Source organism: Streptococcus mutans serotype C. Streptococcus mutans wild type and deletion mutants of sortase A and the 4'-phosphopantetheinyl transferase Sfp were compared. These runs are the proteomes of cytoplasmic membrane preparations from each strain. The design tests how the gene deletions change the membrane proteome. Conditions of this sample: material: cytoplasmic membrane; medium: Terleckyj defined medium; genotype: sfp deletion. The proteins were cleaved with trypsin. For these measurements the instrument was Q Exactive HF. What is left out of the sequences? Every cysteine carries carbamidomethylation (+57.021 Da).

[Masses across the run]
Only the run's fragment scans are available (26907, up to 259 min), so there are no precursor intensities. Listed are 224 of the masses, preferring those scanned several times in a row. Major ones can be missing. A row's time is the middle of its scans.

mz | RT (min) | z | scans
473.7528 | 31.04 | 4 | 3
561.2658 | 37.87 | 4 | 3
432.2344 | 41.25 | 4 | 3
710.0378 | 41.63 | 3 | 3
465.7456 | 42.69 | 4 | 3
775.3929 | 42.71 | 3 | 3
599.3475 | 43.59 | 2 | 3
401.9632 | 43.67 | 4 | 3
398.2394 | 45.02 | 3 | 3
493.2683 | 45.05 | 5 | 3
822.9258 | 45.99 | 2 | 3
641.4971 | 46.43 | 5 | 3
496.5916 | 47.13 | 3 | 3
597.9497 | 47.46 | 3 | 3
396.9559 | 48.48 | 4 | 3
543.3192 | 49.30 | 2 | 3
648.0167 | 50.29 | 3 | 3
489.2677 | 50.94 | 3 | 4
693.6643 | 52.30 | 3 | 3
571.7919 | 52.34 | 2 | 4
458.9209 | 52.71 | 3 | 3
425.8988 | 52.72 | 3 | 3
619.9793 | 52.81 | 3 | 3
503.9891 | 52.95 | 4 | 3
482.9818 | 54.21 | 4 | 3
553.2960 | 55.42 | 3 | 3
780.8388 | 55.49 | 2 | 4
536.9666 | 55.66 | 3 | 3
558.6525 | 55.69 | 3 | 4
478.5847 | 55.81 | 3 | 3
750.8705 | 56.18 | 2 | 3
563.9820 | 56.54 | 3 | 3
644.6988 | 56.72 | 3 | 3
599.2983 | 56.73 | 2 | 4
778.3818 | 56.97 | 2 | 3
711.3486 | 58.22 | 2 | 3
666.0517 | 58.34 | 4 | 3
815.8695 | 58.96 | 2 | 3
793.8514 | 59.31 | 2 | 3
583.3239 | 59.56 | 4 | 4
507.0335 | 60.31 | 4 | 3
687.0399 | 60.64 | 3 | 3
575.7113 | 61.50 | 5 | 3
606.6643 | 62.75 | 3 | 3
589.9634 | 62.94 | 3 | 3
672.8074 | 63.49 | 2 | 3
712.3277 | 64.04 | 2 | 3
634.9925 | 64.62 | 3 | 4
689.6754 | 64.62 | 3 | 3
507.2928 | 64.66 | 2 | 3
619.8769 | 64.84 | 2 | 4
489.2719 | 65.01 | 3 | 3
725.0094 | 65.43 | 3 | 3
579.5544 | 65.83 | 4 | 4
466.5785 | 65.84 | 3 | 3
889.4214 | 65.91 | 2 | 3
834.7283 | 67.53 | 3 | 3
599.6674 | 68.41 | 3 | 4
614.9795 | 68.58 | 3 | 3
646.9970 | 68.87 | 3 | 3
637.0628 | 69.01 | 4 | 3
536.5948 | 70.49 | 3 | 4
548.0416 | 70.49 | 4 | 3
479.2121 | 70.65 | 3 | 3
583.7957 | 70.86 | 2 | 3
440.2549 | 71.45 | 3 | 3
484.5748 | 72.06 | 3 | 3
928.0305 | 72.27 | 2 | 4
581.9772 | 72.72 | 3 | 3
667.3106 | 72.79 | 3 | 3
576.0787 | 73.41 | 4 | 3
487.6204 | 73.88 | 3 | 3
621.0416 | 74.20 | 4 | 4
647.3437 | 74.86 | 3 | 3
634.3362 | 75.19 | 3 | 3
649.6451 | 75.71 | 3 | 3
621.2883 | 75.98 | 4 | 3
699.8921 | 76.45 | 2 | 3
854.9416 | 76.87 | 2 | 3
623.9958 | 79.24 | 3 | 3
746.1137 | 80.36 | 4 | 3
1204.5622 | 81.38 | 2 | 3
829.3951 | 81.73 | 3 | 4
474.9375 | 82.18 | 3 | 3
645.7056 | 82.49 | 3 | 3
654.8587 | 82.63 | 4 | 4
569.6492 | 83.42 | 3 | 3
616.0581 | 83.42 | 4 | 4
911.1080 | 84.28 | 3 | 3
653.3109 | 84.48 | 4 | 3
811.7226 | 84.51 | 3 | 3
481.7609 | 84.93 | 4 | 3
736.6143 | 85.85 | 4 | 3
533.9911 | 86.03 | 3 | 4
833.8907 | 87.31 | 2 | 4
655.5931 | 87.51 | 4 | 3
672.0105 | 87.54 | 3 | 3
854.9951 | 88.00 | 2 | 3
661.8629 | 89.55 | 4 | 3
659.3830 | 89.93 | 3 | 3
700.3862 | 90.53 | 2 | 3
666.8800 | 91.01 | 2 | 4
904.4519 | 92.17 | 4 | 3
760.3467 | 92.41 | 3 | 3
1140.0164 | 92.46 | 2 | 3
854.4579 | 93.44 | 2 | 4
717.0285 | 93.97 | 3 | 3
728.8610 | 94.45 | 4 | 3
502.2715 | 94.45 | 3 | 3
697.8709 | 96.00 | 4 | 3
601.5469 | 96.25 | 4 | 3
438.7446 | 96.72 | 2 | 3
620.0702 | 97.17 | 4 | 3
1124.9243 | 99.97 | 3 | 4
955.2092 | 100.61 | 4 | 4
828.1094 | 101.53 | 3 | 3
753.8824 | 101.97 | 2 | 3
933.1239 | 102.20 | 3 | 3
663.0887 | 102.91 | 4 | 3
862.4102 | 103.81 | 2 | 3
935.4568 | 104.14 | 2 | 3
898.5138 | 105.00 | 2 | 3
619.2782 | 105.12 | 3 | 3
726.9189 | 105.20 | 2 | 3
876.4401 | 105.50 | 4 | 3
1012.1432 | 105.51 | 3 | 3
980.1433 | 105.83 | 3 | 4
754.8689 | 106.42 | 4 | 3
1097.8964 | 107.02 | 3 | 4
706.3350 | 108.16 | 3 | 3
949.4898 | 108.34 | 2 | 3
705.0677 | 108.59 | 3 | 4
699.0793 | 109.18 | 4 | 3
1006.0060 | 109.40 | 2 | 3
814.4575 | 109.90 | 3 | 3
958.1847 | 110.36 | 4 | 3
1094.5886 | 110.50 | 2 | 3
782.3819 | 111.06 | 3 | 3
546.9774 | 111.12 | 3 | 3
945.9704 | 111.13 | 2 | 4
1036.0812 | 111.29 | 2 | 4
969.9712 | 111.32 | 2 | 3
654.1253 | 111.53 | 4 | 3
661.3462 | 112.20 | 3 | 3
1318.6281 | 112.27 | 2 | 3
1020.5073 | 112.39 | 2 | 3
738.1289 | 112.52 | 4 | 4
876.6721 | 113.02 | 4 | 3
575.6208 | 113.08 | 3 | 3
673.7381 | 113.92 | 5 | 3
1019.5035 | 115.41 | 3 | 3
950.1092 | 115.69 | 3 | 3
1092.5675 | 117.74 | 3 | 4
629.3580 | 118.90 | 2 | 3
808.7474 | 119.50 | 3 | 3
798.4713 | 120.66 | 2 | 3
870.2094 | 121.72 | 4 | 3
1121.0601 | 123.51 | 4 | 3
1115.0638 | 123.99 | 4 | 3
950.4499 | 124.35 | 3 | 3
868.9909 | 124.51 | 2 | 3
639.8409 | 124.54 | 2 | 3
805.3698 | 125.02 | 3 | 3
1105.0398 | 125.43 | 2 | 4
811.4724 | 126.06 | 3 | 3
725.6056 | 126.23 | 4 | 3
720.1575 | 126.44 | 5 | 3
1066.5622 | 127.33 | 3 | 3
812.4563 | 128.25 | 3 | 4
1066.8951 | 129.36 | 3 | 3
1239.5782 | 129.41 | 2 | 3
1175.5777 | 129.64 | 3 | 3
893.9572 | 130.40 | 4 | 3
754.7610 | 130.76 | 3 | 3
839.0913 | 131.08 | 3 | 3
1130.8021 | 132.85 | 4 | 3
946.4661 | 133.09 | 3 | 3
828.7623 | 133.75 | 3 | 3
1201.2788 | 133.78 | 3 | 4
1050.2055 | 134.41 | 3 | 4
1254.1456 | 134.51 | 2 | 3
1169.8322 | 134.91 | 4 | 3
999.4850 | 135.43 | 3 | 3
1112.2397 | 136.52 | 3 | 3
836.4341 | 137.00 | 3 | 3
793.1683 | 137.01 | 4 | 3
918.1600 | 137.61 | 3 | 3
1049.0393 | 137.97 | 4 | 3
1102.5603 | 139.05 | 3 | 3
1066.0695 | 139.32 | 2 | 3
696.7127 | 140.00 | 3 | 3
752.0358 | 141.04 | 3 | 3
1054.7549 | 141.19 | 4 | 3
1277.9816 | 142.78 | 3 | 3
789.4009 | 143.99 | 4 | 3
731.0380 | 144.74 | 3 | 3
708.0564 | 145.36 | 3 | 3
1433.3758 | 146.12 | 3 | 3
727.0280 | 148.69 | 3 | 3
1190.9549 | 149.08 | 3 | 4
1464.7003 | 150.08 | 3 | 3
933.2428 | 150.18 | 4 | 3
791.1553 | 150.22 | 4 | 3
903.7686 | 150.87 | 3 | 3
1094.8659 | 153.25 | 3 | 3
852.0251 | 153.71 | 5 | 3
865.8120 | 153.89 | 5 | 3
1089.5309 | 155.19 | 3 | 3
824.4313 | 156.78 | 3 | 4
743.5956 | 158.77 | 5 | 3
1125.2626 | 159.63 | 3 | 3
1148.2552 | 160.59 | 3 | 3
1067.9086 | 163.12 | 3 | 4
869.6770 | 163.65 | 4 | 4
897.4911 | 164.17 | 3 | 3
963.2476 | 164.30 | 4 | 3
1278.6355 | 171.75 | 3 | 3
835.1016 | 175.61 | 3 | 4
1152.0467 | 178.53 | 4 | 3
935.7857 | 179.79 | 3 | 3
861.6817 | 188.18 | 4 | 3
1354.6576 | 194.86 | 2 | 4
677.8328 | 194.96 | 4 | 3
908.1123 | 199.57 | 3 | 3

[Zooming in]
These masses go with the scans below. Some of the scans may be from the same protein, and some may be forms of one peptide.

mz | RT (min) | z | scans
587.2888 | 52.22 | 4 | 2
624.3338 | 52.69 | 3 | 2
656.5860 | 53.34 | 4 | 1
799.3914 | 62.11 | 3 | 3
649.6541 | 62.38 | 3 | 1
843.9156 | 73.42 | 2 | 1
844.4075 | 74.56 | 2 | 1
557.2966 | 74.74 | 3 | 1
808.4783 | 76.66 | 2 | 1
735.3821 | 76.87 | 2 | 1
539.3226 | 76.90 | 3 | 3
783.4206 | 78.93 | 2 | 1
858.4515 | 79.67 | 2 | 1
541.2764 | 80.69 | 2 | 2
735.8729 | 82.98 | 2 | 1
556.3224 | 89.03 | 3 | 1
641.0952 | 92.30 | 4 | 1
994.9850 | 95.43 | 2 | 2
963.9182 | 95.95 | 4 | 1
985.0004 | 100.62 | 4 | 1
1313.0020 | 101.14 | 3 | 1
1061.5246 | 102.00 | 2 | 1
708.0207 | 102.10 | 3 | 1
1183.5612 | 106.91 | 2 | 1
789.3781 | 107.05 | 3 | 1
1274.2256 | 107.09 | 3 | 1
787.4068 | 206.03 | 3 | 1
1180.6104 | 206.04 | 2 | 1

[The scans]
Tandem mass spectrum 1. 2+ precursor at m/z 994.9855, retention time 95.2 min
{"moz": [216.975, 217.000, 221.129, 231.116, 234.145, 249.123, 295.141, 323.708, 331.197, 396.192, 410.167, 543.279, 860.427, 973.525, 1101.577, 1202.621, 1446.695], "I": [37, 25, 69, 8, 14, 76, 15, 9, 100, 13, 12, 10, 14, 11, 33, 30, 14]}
Best hit: TFFFDETGALSNNTLPSK
Chance of being right: 0.90
Source protein: Glucosyltransferase-SI (gtfC, P13470)
Assigned peaks:
mz,ion
234.145,y2
331.197,y3
973.525,y9
1101.577,y11
1202.621,y12
1446.695,y14
249.123,b2
396.192,b3
231.116,b2-H2O
221.129,a2
295.141,internal FF
410.167,internal FFD

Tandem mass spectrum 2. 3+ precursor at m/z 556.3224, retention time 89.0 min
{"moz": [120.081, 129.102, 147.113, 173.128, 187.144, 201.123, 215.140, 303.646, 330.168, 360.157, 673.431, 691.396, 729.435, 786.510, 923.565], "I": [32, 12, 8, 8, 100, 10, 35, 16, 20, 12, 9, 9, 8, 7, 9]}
Best hit: TLAPFDVHLITVNVK
Chance of being right: 0.90
Source protein: Proline--tRNA ligase (proS, Q8DSJ9)
Assigned peaks:
mz,ion
147.113,y1
673.431,y6
786.510,y7
923.565,y8
691.396,y12++
215.140,b2
129.102,y1-H2O
187.144,a2
173.128,internal TV-CO
201.123,internal TV
360.157,internal PFD
120.081,immonium F

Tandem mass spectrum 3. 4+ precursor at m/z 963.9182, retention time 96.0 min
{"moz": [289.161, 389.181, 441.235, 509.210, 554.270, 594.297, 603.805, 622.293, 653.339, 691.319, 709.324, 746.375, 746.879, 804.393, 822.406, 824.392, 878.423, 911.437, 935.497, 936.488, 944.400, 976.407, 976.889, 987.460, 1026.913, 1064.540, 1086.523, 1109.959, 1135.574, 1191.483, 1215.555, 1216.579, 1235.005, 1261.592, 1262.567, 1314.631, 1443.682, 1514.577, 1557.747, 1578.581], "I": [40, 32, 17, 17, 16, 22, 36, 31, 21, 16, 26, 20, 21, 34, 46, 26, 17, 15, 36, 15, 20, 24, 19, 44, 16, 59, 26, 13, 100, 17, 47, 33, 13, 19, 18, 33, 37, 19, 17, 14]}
Best hit: AANDHLSILEAWSYNDTPYLHDDGDNM(ox)INM(ox)DNR
Chance of being right: 0.90
Source protein: Glucosyltransferase-SI (gtfC, P13470)
Assigned peaks:
mz,ion
289.161,y2
1578.581,y13
976.407,y16++
1026.913,y17++
509.210,b5
622.293,b6
709.324,b7
822.406,b8
935.497,b9
1064.540,b10
1135.574,b11
944.400,y16-CH4SO++
691.319,b7-H2O
804.393,b8-H2O
594.297,a6

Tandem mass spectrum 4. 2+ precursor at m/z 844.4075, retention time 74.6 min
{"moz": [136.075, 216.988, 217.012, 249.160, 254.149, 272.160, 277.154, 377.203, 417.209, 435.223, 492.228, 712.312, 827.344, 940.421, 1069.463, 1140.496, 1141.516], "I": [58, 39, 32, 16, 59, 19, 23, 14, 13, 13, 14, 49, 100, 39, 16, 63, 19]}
Best hit: ASIYLAEIN(deam)GYDTEK
Chance of being right: 0.99
Source protein: bis(5'-nucleosyl)-tetraphosphatase (symmetrical) (yqeK, A0AAX1K272)
Assigned peaks:
mz,ion
377.203,y3
492.228,y4
712.312,y6
827.344,y7
940.421,y8
1069.463,y9
1140.496,y10
272.160,b3
435.223,b4
254.149,b3-H2O
417.209,b4-H2O
249.160,internal IY-CO
277.154,internal IY
136.075,immonium Y

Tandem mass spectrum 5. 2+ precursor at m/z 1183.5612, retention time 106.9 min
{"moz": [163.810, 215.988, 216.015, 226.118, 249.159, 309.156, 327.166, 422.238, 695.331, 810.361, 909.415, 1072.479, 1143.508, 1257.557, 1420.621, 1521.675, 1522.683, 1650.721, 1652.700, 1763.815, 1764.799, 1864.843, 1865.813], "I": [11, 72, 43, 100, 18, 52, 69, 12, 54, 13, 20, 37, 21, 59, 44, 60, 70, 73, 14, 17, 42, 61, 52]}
Best hit: IYPQTLETYNAYVDYLRED
Chance of being right: 0.99
Source protein: bis(5'-nucleosyl)-tetraphosphatase (symmetrical) (yqeK, A0AAX1K272)
Assigned peaks:
mz,ion
695.331,y5
810.361,y6
909.415,y7
1072.479,y8
1143.508,y9
1257.557,y10
1420.621,y11
1521.675,y12
1650.721,y13
1763.815,y14
1864.843,y15
249.159,a2
226.118,internal PQ
309.156,internal PQT-H2O
327.166,internal PQT
1522.683,y12 13C

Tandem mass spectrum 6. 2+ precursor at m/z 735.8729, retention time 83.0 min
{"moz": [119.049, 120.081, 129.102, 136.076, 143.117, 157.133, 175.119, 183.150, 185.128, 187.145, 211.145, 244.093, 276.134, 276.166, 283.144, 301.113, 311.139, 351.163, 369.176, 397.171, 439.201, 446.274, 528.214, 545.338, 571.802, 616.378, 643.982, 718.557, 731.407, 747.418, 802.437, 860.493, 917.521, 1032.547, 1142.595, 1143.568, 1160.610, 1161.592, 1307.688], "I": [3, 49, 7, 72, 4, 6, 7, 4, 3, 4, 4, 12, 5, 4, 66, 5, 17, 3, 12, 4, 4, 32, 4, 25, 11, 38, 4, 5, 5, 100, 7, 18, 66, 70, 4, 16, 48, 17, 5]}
Best hit: YFQN(deam)GIMAVGLTR
Chance of being right: 0.99
Source protein: Glucosyltransferase-SI (gtfC, P13470)
Assigned peaks:
mz,ion
175.119,y1
276.166,y2
446.274,y4
545.338,y5
616.378,y6
747.418,y7
860.493,y8
917.521,y9
1032.547,y10
1160.610,y11
1307.688,y12
311.139,b2
439.201,b3
1142.595,y11-H2O
1143.568,y11-NH3
571.802,y11-H2O++
283.144,a2
244.093,internal QN(deam)
276.134,internal FQ
301.113,internal QN(deam)G
120.081,immonium F
136.076,immonium Y

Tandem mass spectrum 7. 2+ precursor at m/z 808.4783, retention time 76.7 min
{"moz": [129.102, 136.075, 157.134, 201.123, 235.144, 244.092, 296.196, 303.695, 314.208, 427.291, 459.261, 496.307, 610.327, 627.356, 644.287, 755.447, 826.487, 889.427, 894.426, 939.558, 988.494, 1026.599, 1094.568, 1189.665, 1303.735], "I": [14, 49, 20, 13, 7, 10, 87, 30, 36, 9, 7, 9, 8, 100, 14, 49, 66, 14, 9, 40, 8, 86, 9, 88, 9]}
Best hit: LSLLYSLAKPLNQR
Chance of being right: 0.99
Source protein: Glucosyltransferase-SI (gtfC, P13470)
Assigned peaks:
mz,ion
627.356,y5
755.447,y6
826.487,y7
1026.599,y9
1189.665,y10
201.123,b2
314.208,b3
427.291,b4
610.327,y5-NH3
296.196,b3-H2O
136.075,immonium Y

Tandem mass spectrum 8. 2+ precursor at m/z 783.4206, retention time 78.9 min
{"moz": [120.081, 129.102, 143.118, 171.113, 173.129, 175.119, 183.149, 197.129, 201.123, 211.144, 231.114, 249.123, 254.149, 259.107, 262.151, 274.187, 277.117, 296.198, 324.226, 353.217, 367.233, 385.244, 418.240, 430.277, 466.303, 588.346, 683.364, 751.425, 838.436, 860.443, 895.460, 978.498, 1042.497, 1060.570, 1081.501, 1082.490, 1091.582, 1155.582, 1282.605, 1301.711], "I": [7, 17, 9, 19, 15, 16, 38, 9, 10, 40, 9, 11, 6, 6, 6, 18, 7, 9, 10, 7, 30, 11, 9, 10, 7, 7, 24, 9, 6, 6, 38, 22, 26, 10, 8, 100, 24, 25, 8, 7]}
Best hit: SIPIIM(ox)GSYGIGVSR
Chance of being right: 0.99
Source protein: Proline--tRNA ligase (proS, Q8DSJ9)
Assigned peaks:
mz,ion
175.119,y1
262.151,y2
418.240,y4
588.346,y6
838.436,y8
895.460,y9
1042.497,y10
1155.582,y11
683.364,y13++
201.123,b2
978.498,b9
1091.582,y11-CH4SO
173.129,a2
751.425,precursor-CH4SO++
324.226,internal IPI

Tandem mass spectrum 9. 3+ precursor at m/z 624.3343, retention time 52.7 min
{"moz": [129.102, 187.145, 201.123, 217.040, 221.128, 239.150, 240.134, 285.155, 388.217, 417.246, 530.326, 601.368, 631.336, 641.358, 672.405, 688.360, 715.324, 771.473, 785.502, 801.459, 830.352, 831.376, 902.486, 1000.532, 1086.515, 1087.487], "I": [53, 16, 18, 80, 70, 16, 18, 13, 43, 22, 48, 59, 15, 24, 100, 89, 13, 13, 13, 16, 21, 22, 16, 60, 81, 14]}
Best hit: KQPSSLSQDDIAALGNVK
Chance of being right: 0.90
Source protein: Glucosyltransferase-SI (gtfC, P13470)
Assigned peaks:
mz,ion
417.246,y4
530.326,y5
601.368,y6
672.405,y7
785.502,y8
221.128,b4++
641.358,b6
1086.515,b10
129.102,y1-H2O
239.150,b2-H2O
240.134,b2-NH3
201.123,internal SL
285.155,internal LGN

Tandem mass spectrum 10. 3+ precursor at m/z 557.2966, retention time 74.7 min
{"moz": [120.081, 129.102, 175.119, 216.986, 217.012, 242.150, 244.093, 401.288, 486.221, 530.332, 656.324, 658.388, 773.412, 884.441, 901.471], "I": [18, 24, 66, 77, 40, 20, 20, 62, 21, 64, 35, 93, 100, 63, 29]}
Best hit: IQEDLGLQDQEILR
Chance of being right: 0.99
Source protein: bis(5'-nucleosyl)-tetraphosphatase (symmetrical) (yqeK, A0AAX1K272)
Assigned peaks:
mz,ion
175.119,y1
401.288,y3
530.332,y4
658.388,y5
773.412,y6
901.471,y7
242.150,b2
486.221,b4
656.324,b6
884.441,y7-NH3
244.093,internal QD

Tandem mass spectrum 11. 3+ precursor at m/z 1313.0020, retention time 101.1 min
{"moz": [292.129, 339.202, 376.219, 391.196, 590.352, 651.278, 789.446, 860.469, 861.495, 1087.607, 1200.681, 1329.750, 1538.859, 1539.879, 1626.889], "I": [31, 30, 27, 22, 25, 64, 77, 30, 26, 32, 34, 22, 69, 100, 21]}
Best hit: QYVNYMNAQLGIHQTYNTATSPLQLNLAAQTIQTK
Chance of being right: 0.60
Source protein: Glucosyltransferase-SI (gtfC, P13470), if the peptide is right
Assigned peaks:
mz,ion
376.219,y3
590.352,y5
789.446,y7
860.469,y8
1087.607,y10
1200.681,y11
292.129,b2
391.196,b3
651.278,b5-NH3
339.202,internal PLQ

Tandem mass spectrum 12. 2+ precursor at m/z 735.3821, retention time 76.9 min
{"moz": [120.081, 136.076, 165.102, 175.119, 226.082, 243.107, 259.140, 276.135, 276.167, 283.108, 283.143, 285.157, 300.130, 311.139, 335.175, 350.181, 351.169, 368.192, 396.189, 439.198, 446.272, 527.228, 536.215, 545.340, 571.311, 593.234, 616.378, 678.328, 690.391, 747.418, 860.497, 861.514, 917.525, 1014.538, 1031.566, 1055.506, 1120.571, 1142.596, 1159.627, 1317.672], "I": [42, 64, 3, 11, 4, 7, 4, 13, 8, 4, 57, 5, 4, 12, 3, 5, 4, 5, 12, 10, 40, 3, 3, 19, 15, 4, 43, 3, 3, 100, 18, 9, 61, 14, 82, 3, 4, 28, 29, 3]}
Compared with scan 6, this peptide measures about 0.98 Da lighter. The peaks in common include scan 6's y1, y2, y4, y5, y6, y7, y8 and y9. Shifted by that mass: scan 6's y10 to 1031.566, y11 to 1159.627.
Best hit: YFQNGIMAVGLTR
Chance of being right: 0.99
Source protein: Glucosyltransferase-SI (gtfC, P13470)
Assigned peaks:
mz,ion
175.119,y1
276.167,y2
446.272,y4
545.340,y5
616.378,y6
747.418,y7
860.497,y8
917.525,y9
1031.566,y10
1159.627,y11
311.139,b2
439.198,b3
259.140,y2-NH3
1014.538,y10-NH3
1142.596,y11-NH3
571.311,y11-H2O++
536.215,b4-NH3
593.234,b5-NH3
283.143,a2
243.107,internal QN
276.135,internal FQ
285.157,internal NGI
300.130,internal QNG
120.081,immonium F
136.076,immonium Y

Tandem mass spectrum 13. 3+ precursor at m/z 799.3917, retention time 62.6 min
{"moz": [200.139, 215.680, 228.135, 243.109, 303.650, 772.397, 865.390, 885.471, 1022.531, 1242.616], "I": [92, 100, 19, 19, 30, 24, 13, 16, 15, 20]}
Best hit: NIGNAVVGANEDGYHLTGVNPER
Chance of being right: 0.60
Source protein: Proline--tRNA ligase (proS, Q8DSJ9), if the peptide is right
Assigned peaks:
mz,ion
772.397,y7
885.471,y8
1022.531,y9
1242.616,y11
228.135,b2
200.139,a2
243.109,internal GNA

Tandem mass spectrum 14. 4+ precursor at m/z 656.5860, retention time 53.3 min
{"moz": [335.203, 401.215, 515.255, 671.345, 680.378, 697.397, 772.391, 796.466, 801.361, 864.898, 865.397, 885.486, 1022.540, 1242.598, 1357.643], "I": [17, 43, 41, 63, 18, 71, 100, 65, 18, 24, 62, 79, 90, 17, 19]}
Best hit: VKNIGNAVVGANEDGYHLTGVNPER
Chance of being right: 0.90
Source protein: Proline--tRNA ligase (proS, Q8DSJ9)
Assigned peaks:
mz,ion
401.215,y3
515.255,y4
671.345,y6
772.391,y7
1022.540,y9
1357.643,y12
864.898,y16++
697.397,b7
796.466,b8

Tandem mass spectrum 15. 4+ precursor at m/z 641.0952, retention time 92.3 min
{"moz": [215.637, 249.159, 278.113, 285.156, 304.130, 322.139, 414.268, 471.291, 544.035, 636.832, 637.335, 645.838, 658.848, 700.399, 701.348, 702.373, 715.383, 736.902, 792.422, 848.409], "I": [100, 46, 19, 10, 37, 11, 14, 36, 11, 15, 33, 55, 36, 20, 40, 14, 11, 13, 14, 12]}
Best hit: KLSDQEFLQLIDKYHLDSQLK
Chance of being right: 0.60
Source protein: bis(5'-nucleosyl)-tetraphosphatase (symmetrical) (yqeK, A0AAX1K272), if the peptide is right
Assigned peaks:
mz,ion
736.902,y12++
701.348,b6
848.409,b7
792.422,y13-NH3++
636.832,precursor-NH3++++

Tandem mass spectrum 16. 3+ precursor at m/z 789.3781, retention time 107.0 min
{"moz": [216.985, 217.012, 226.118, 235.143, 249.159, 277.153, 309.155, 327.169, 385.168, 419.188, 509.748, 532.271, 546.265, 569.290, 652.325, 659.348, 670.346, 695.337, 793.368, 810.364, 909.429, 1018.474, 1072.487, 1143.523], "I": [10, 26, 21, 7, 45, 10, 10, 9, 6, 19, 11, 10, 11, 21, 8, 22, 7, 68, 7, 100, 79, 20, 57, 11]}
Same neutral mass as scan 5, in a different charge state and at about the same time. Shared peaks include that scan's y5, y6, y7, y8 and y9.
Best hit: IYPQTLETYNAYVDYLRED
Chance of being right: 0.90
Source protein: bis(5'-nucleosyl)-tetraphosphatase (symmetrical) (yqeK, A0AAX1K272)
Assigned peaks:
mz,ion
419.188,y3
532.271,y4
695.337,y5
810.364,y6
909.429,y7
1072.487,y8
1143.523,y9
277.153,b2
249.159,a2
226.118,internal PQ
569.290,internal PQTLE

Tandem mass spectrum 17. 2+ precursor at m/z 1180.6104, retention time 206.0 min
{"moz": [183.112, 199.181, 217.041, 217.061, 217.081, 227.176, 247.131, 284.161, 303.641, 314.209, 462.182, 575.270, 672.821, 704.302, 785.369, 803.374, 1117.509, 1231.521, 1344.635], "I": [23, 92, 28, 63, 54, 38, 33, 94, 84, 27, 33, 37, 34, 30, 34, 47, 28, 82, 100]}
Best hit: STGDTIEVNAENLLETLSILID
Chance of being right: 0.90
Source protein: Proline--tRNA ligase (proS, Q8DSJ9)
Assigned peaks:
mz,ion
247.131,y2
462.182,b5
575.270,b6
704.302,b7
803.374,b8
1117.509,b11
1231.521,b12
1344.635,b13
785.369,b8-H2O
199.181,internal LL-CO
217.081,internal DT
227.176,internal LL
314.209,internal LSI

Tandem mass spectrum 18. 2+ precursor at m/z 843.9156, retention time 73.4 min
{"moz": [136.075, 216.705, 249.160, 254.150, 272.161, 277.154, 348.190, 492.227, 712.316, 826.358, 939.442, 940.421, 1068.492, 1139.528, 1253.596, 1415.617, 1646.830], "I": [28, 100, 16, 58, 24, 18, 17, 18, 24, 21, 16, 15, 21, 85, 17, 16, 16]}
Relative to scan 4, the neutral mass is about 0.98 Da lighter. Recurring here: scan 4's b3, y4 and y6. Moved by the same mass: scan 4's y7 to 826.358, y8 to 939.442, y9 to 1068.492, y10 to 1139.528.
Best hit: ASIYLAEINGYDTEK
Chance of being right: 0.99
Source protein: bis(5'-nucleosyl)-tetraphosphatase (symmetrical) (yqeK, A0AAX1K272)
Assigned peaks:
mz,ion
492.227,y4
712.316,y6
826.358,y7
939.442,y8
1068.492,y9
1139.528,y10
272.161,b3
254.150,b3-H2O
249.160,internal IY-CO
277.154,internal IY
348.190,internal YLA
136.075,immonium Y

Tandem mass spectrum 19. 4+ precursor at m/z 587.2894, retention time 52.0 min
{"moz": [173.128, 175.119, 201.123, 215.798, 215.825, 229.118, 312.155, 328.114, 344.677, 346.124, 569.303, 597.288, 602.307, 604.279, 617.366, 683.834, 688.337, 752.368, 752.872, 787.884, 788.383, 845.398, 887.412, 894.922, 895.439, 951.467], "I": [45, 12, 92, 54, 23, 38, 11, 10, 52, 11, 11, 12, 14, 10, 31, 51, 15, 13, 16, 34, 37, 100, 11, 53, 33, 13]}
Best hit: VEESLVDAHYSVLTDNRNER
Chance of being right: 0.99
Source protein: Proline--tRNA ligase (proS, Q8DSJ9)
Assigned peaks:
mz,ion
175.119,y1
688.337,y5
344.677,y5++
602.307,y10++
683.834,y11++
752.368,y12++
787.884,y13++
845.398,y14++
894.922,y15++
951.467,y16++
229.118,b2
201.123,a2
328.114,internal EES-H2O
346.124,internal EES
752.872,y12++ 13C
788.383,y13++ 13C

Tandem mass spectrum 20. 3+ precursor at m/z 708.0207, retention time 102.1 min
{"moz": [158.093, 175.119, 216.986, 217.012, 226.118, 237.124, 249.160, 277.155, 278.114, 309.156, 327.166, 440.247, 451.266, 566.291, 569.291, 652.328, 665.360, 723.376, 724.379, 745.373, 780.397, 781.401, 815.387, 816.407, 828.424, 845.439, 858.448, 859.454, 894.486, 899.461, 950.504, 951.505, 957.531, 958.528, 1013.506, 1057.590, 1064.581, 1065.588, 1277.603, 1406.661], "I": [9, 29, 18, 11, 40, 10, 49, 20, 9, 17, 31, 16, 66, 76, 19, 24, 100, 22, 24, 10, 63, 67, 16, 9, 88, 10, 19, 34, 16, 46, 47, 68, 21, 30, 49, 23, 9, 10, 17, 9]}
Compared with scan 5, the neutral mass is about 244.07 Da lighter. Moved by the same mass: that scan's y5 to 451.266 (y3 here), y6 to 566.291 (y4 here), y7 to 665.360 (y5 here), y8 to 828.424 (y6 here), y9 to 899.461 (y7 here).
Best hit: IYPQTLETYNAYVDYLR
Chance of being right: 0.99
Source protein: bis(5'-nucleosyl)-tetraphosphatase (symmetrical) (yqeK, A0AAX1K272)
Assigned peaks:
mz,ion
175.119,y1
451.266,y3
566.291,y4
665.360,y5
828.424,y6
899.461,y7
1013.506,y8
1277.603,y10
1406.661,y11
277.155,b2
845.439,b7
158.093,y1-NH3
249.160,a2
226.118,internal PQ
278.114,internal YN
309.156,internal PQT-H2O
327.166,internal PQT
440.247,internal PQTL
569.291,internal PQTLE
Likely also present: IKSDSDVLVVIGIGGSYLGAR/3 at m/z 707.06, with y7 723.376, b7 745.373, y8 780.397, y10 950.504

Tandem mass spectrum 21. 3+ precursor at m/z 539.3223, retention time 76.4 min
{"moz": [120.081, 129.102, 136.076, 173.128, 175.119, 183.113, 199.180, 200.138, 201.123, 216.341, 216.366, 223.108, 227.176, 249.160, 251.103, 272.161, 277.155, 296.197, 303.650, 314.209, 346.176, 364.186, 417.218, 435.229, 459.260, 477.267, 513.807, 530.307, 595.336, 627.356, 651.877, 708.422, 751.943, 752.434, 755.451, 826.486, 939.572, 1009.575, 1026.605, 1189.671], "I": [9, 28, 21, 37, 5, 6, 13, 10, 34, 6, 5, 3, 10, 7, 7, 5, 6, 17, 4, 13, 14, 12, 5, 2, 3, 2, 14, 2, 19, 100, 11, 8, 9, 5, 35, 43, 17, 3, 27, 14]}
The same neutral mass as scan 7, in a different charge state and at about the same time. Recurring here: that scan's b2, b3, y5, y6, y7, y9 and y10.
Best hit: LSLLYSLAKPLNQR
Chance of being right: 0.99
Source protein: Glucosyltransferase-SI (gtfC, P13470)
Assigned peaks:
mz,ion
175.119,y1
417.218,y3
530.307,y4
627.356,y5
755.451,y6
826.486,y7
939.572,y8
1026.605,y9
513.807,y9++
1189.671,y10
595.336,y10++
651.877,y11++
708.422,y12++
751.943,y13++
201.123,b2
314.209,b3
1009.575,y9-NH3
183.113,b2-H2O
296.197,b3-H2O
173.128,a2
199.180,internal LL-CO
200.138,internal AK
223.108,internal YS-CO
227.176,internal LL
249.160,internal LY-CO
251.103,internal YS
272.161,internal SLA
277.155,internal LY
346.176,internal LYS-H2O
364.186,internal LYS
477.267,internal SLLY
136.076,immonium Y

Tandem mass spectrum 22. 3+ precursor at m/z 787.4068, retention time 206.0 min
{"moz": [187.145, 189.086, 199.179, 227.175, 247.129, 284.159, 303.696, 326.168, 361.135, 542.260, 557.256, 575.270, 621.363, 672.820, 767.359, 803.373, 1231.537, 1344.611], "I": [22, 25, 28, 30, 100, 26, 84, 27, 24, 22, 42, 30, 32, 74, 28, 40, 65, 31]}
The same neutral mass as scan 17, in a different charge state and at about the same time. The peaks in common include that scan's b6, b8, b12, b13 and y2.
Best hit: STGDTIEVNAENLLETLSILID
Chance of being right: 0.90
Source protein: Proline--tRNA ligase (proS, Q8DSJ9)
Assigned peaks:
mz,ion
247.129,y2
189.086,b2
361.135,b4
575.270,b6
803.373,b8
1231.537,b12
1344.611,b13
557.256,b6-H2O
199.179,internal LL-CO
227.175,internal LL

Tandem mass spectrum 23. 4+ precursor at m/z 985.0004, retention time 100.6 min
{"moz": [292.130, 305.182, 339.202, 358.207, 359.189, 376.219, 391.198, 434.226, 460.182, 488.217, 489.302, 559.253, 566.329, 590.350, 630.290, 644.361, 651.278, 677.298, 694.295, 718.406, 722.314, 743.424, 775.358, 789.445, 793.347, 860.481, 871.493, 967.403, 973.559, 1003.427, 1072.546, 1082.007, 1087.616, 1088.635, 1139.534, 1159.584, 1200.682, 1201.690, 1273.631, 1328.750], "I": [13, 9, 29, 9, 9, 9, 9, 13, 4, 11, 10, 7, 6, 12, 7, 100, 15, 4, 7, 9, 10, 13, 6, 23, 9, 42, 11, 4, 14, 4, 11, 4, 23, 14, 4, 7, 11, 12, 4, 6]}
Best hit: QYVNYMNAQLGIHQTYNTATSPLQLNLAAQTIQTK
Chance of being right: 0.90
Source protein: Glucosyltransferase-SI (gtfC, P13470)
Assigned peaks:
mz,ion
376.219,y3
489.302,y4
590.350,y5
718.406,y6
789.445,y7
860.481,y8
973.559,y9
1087.616,y10
1200.682,y11
1328.750,y12
292.130,b2
391.198,b3
358.207,y3-H2O
359.189,y3-NH3
488.217,b4-NH3
651.278,b5-NH3
967.403,b8-NH3
339.202,internal PLQ
566.329,internal PLQLN
1201.690,y11 13C
Likely also present: VGMEAAYAPFNWTQDNSSNGAVPIEGTK/3 at m/z 985.46, with y3 305.182, y4 434.226, b6 559.253, y6 644.361, b7 722.314, y7 743.424, y9 871.493, y13 1273.631

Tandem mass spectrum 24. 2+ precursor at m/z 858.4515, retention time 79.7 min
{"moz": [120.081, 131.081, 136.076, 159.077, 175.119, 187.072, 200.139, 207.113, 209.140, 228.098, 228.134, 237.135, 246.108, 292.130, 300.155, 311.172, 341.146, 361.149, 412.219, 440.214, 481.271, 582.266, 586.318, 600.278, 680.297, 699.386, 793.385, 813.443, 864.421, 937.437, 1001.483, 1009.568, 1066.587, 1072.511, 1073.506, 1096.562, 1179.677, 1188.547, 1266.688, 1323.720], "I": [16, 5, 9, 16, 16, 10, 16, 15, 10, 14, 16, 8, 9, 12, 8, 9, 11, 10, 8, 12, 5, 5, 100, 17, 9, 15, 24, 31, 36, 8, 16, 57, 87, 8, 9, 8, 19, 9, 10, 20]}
Best hit: SASFGSLGPVNLPENVK
Chance of being right: 0.99
Source protein: Proline--tRNA ligase (proS, Q8DSJ9)
Assigned peaks:
mz,ion
586.318,y5
813.443,y7
1009.568,y9
1066.587,y10
1179.677,y11
1266.688,y12
1323.720,y13
159.077,b2
246.108,b3
228.098,b3-H2O
131.081,a2
200.139,internal NL-CO
228.134,internal NL
292.130,internal SFG
311.172,internal PVN
341.146,internal PEN
440.214,internal PENV
120.081,immonium F

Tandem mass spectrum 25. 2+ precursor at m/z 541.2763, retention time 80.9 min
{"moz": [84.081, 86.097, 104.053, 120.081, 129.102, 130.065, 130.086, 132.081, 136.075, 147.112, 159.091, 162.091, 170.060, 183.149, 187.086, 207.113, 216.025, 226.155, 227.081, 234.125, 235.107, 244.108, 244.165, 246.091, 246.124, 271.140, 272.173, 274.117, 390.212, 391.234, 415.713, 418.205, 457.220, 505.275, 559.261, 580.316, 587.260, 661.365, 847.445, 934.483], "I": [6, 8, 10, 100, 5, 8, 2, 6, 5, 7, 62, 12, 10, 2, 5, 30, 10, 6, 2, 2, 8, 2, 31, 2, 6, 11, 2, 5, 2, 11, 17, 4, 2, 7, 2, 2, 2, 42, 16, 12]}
Best hit: FSWGVNFPK
Chance of being right: 0.99
Source protein: Proline--tRNA ligase (proS, Q8DSJ9)
Assigned peaks:
mz,ion
147.112,y1
244.165,y2
391.234,y3
505.275,y4
661.365,y6
847.445,y7
934.483,y8
235.107,b2
129.102,y1-H2O
130.086,y1-NH3
226.155,y2-H2O
415.713,y7-NH3++
559.261,b5-H2O
207.113,a2
244.108,internal WG
246.124,internal SW-CO
271.140,internal GVN
274.117,internal SW
418.205,internal GVNF
457.220,internal WGVN
84.081,immonium K-NH3
120.081,immonium F
159.091,immonium W

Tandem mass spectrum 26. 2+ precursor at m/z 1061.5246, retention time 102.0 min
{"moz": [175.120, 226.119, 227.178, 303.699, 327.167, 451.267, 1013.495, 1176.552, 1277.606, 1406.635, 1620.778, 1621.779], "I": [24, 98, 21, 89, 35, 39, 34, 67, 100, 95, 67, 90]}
Same neutral mass as scan 20, at another charge and at about the same time. Recurring here: that scan's y1, y3, y8, y10 and y11.
Best hit: IYPQTLETYNAYVDYLR
Chance of being right: 0.90
Source protein: bis(5'-nucleosyl)-tetraphosphatase (symmetrical) (yqeK, A0AAX1K272)
Assigned peaks:
mz,ion
175.120,y1
451.267,y3
1013.495,y8
1176.552,y9
1277.606,y10
1406.635,y11
1620.778,y13
327.167,internal PQT
1621.779,y13 13C

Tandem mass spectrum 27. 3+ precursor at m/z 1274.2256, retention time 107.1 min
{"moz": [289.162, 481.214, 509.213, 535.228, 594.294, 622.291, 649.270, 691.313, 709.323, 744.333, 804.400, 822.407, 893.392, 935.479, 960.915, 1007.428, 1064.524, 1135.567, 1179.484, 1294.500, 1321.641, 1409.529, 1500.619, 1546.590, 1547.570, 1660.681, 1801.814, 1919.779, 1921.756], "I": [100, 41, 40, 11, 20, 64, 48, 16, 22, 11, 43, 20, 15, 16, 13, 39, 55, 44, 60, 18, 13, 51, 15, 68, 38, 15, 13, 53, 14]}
Against scan 3, this peptide measures about 31.99 Da lighter. The peaks in common include scan 3's b5, b6, b7, b8, b9, b10, b11 and y2. Moved by the same mass: scan 3's y13 to 1546.590.
Best hit: AANDHLSILEAWSYNDTPYLHDDGDNMINMDNR
Chance of being right: 0.99
Source protein: Glucosyltransferase-SI (gtfC, P13470)
Assigned peaks:
mz,ion
289.162,y2
535.228,y4
649.270,y5
893.392,y7
1007.428,y8
1179.484,y10
1294.500,y11
1409.529,y12
1546.590,y13
1919.779,y16
509.213,b5
622.291,b6
709.323,b7
822.407,b8
935.479,b9
1064.524,b10
1135.567,b11
1321.641,b12
744.333,y6-H2O
691.313,b7-H2O
804.400,b8-H2O
481.214,a5
594.294,a6

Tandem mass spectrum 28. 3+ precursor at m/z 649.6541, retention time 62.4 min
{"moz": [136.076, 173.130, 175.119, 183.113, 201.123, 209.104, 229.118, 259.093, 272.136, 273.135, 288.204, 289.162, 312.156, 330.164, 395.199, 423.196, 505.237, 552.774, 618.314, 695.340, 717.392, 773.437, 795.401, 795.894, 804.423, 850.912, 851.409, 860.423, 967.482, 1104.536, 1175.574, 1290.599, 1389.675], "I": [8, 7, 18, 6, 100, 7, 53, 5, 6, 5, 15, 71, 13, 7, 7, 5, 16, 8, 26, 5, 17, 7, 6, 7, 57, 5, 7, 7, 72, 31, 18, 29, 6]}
Compared with scan 19, this peptide measures about 399.19 Da lighter. The peaks in common include that scan's b2 and y1. Shifted by that mass, divided by the ion's charge: scan 19's y12++ to 552.774 (y9++ here), y15++ to 695.340 (y12++ here).
Best hit: VEESLVDAHYSVLTDNR
Chance of being right: 0.99
Source protein: Proline--tRNA ligase (proS, Q8DSJ9)
Assigned peaks:
mz,ion
175.119,y1
289.162,y2
505.237,y4
618.314,y5
717.392,y6
804.423,y7
967.482,y8
1104.536,y9
552.774,y9++
1175.574,y10
1290.599,y11
1389.675,y12
695.340,y12++
795.401,y14++
229.118,b2
272.136,y2-NH3
850.912,y15-H2O++
851.409,y15-NH3++
201.123,a2
330.164,a3
209.104,internal AH
259.093,internal EE
423.196,internal VDAH
136.076,immonium Y

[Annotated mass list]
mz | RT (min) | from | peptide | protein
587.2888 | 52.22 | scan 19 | VEESLVDAHYSVLTDNRNER | proS
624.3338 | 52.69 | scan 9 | KQPSSLSQDDIAALGNVK | gtfC
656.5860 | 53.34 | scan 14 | VKNIGNAVVGANEDGYHLTGVNPER | proS
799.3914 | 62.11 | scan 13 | NIGNAVVGANEDGYHLTGVNPER (uncertain) | proS, if the peptide is right
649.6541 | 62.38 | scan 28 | VEESLVDAHYSVLTDNR | proS
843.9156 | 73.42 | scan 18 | ASIYLAEINGYDTEK | yqeK
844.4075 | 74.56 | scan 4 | ASIYLAEIN(deam)GYDTEK | yqeK
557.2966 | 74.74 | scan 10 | IQEDLGLQDQEILR | yqeK
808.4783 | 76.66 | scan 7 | LSLLYSLAKPLNQR | gtfC
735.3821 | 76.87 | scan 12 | YFQNGIMAVGLTR | gtfC
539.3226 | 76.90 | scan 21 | LSLLYSLAKPLNQR | gtfC
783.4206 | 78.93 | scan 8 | SIPIIM(ox)GSYGIGVSR | proS
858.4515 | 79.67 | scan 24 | SASFGSLGPVNLPENVK | proS
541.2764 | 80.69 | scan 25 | FSWGVNFPK | proS
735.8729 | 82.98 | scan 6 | YFQN(deam)GIMAVGLTR | gtfC
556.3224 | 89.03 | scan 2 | TLAPFDVHLITVNVK | proS
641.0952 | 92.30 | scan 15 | KLSDQEFLQLIDKYHLDSQLK (uncertain) | yqeK, if the peptide is right
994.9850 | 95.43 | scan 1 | TFFFDETGALSNNTLPSK | gtfC
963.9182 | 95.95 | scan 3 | AANDHLSILEAWSYNDTPYLHDDGDNM(ox)INM(ox)DNR | gtfC
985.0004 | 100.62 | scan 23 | QYVNYMNAQLGIHQTYNTATSPLQLNLAAQTIQTK | gtfC
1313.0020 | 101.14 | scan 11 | QYVNYMNAQLGIHQTYNTATSPLQLNLAAQTIQTK (uncertain) | gtfC, if the peptide is right
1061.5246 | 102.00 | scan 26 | IYPQTLETYNAYVDYLR | yqeK
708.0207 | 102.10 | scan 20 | IYPQTLETYNAYVDYLR | yqeK
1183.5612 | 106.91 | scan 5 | IYPQTLETYNAYVDYLRED | yqeK
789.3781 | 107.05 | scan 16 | IYPQTLETYNAYVDYLRED | yqeK
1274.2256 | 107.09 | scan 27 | AANDHLSILEAWSYNDTPYLHDDGDNMINMDNR | gtfC
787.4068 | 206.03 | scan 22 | STGDTIEVNAENLLETLSILID | proS
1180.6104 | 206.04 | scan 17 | STGDTIEVNAENLLETLSILID | proS

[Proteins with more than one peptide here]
- Scans 1, 3, 6, 7, 9, 12, 21, 23 and 27: 6 peptides of Glucosyltransferase-SI (gtfC, P13470). These scans cover residues 168-185, 215-232, 308-342, 506-538, 541-554 and 1191-1203 of its 1455 residues. Scan 11 may belong here too.
- Scans 2, 8, 14, 17, 19, 22, 24, 25 and 28: 8 peptides of Proline--tRNA ligase (proS, Q8DSJ9). These scans cover residues 365-381, 388-412, 470-484, 508-531, 542-561 and 595-616 of its 616 residues. Scan 13 may belong here too.
- Scans 4, 5, 10, 16, 18, 20 and 26: 4 peptides of bis(5'-nucleosyl)-tetraphosphatase (symmetrical) (yqeK, A0AAX1K272). These scans cover residues 36-50, 99-112 and 179-197 of its 197 residues. Scan 15 may belong here too.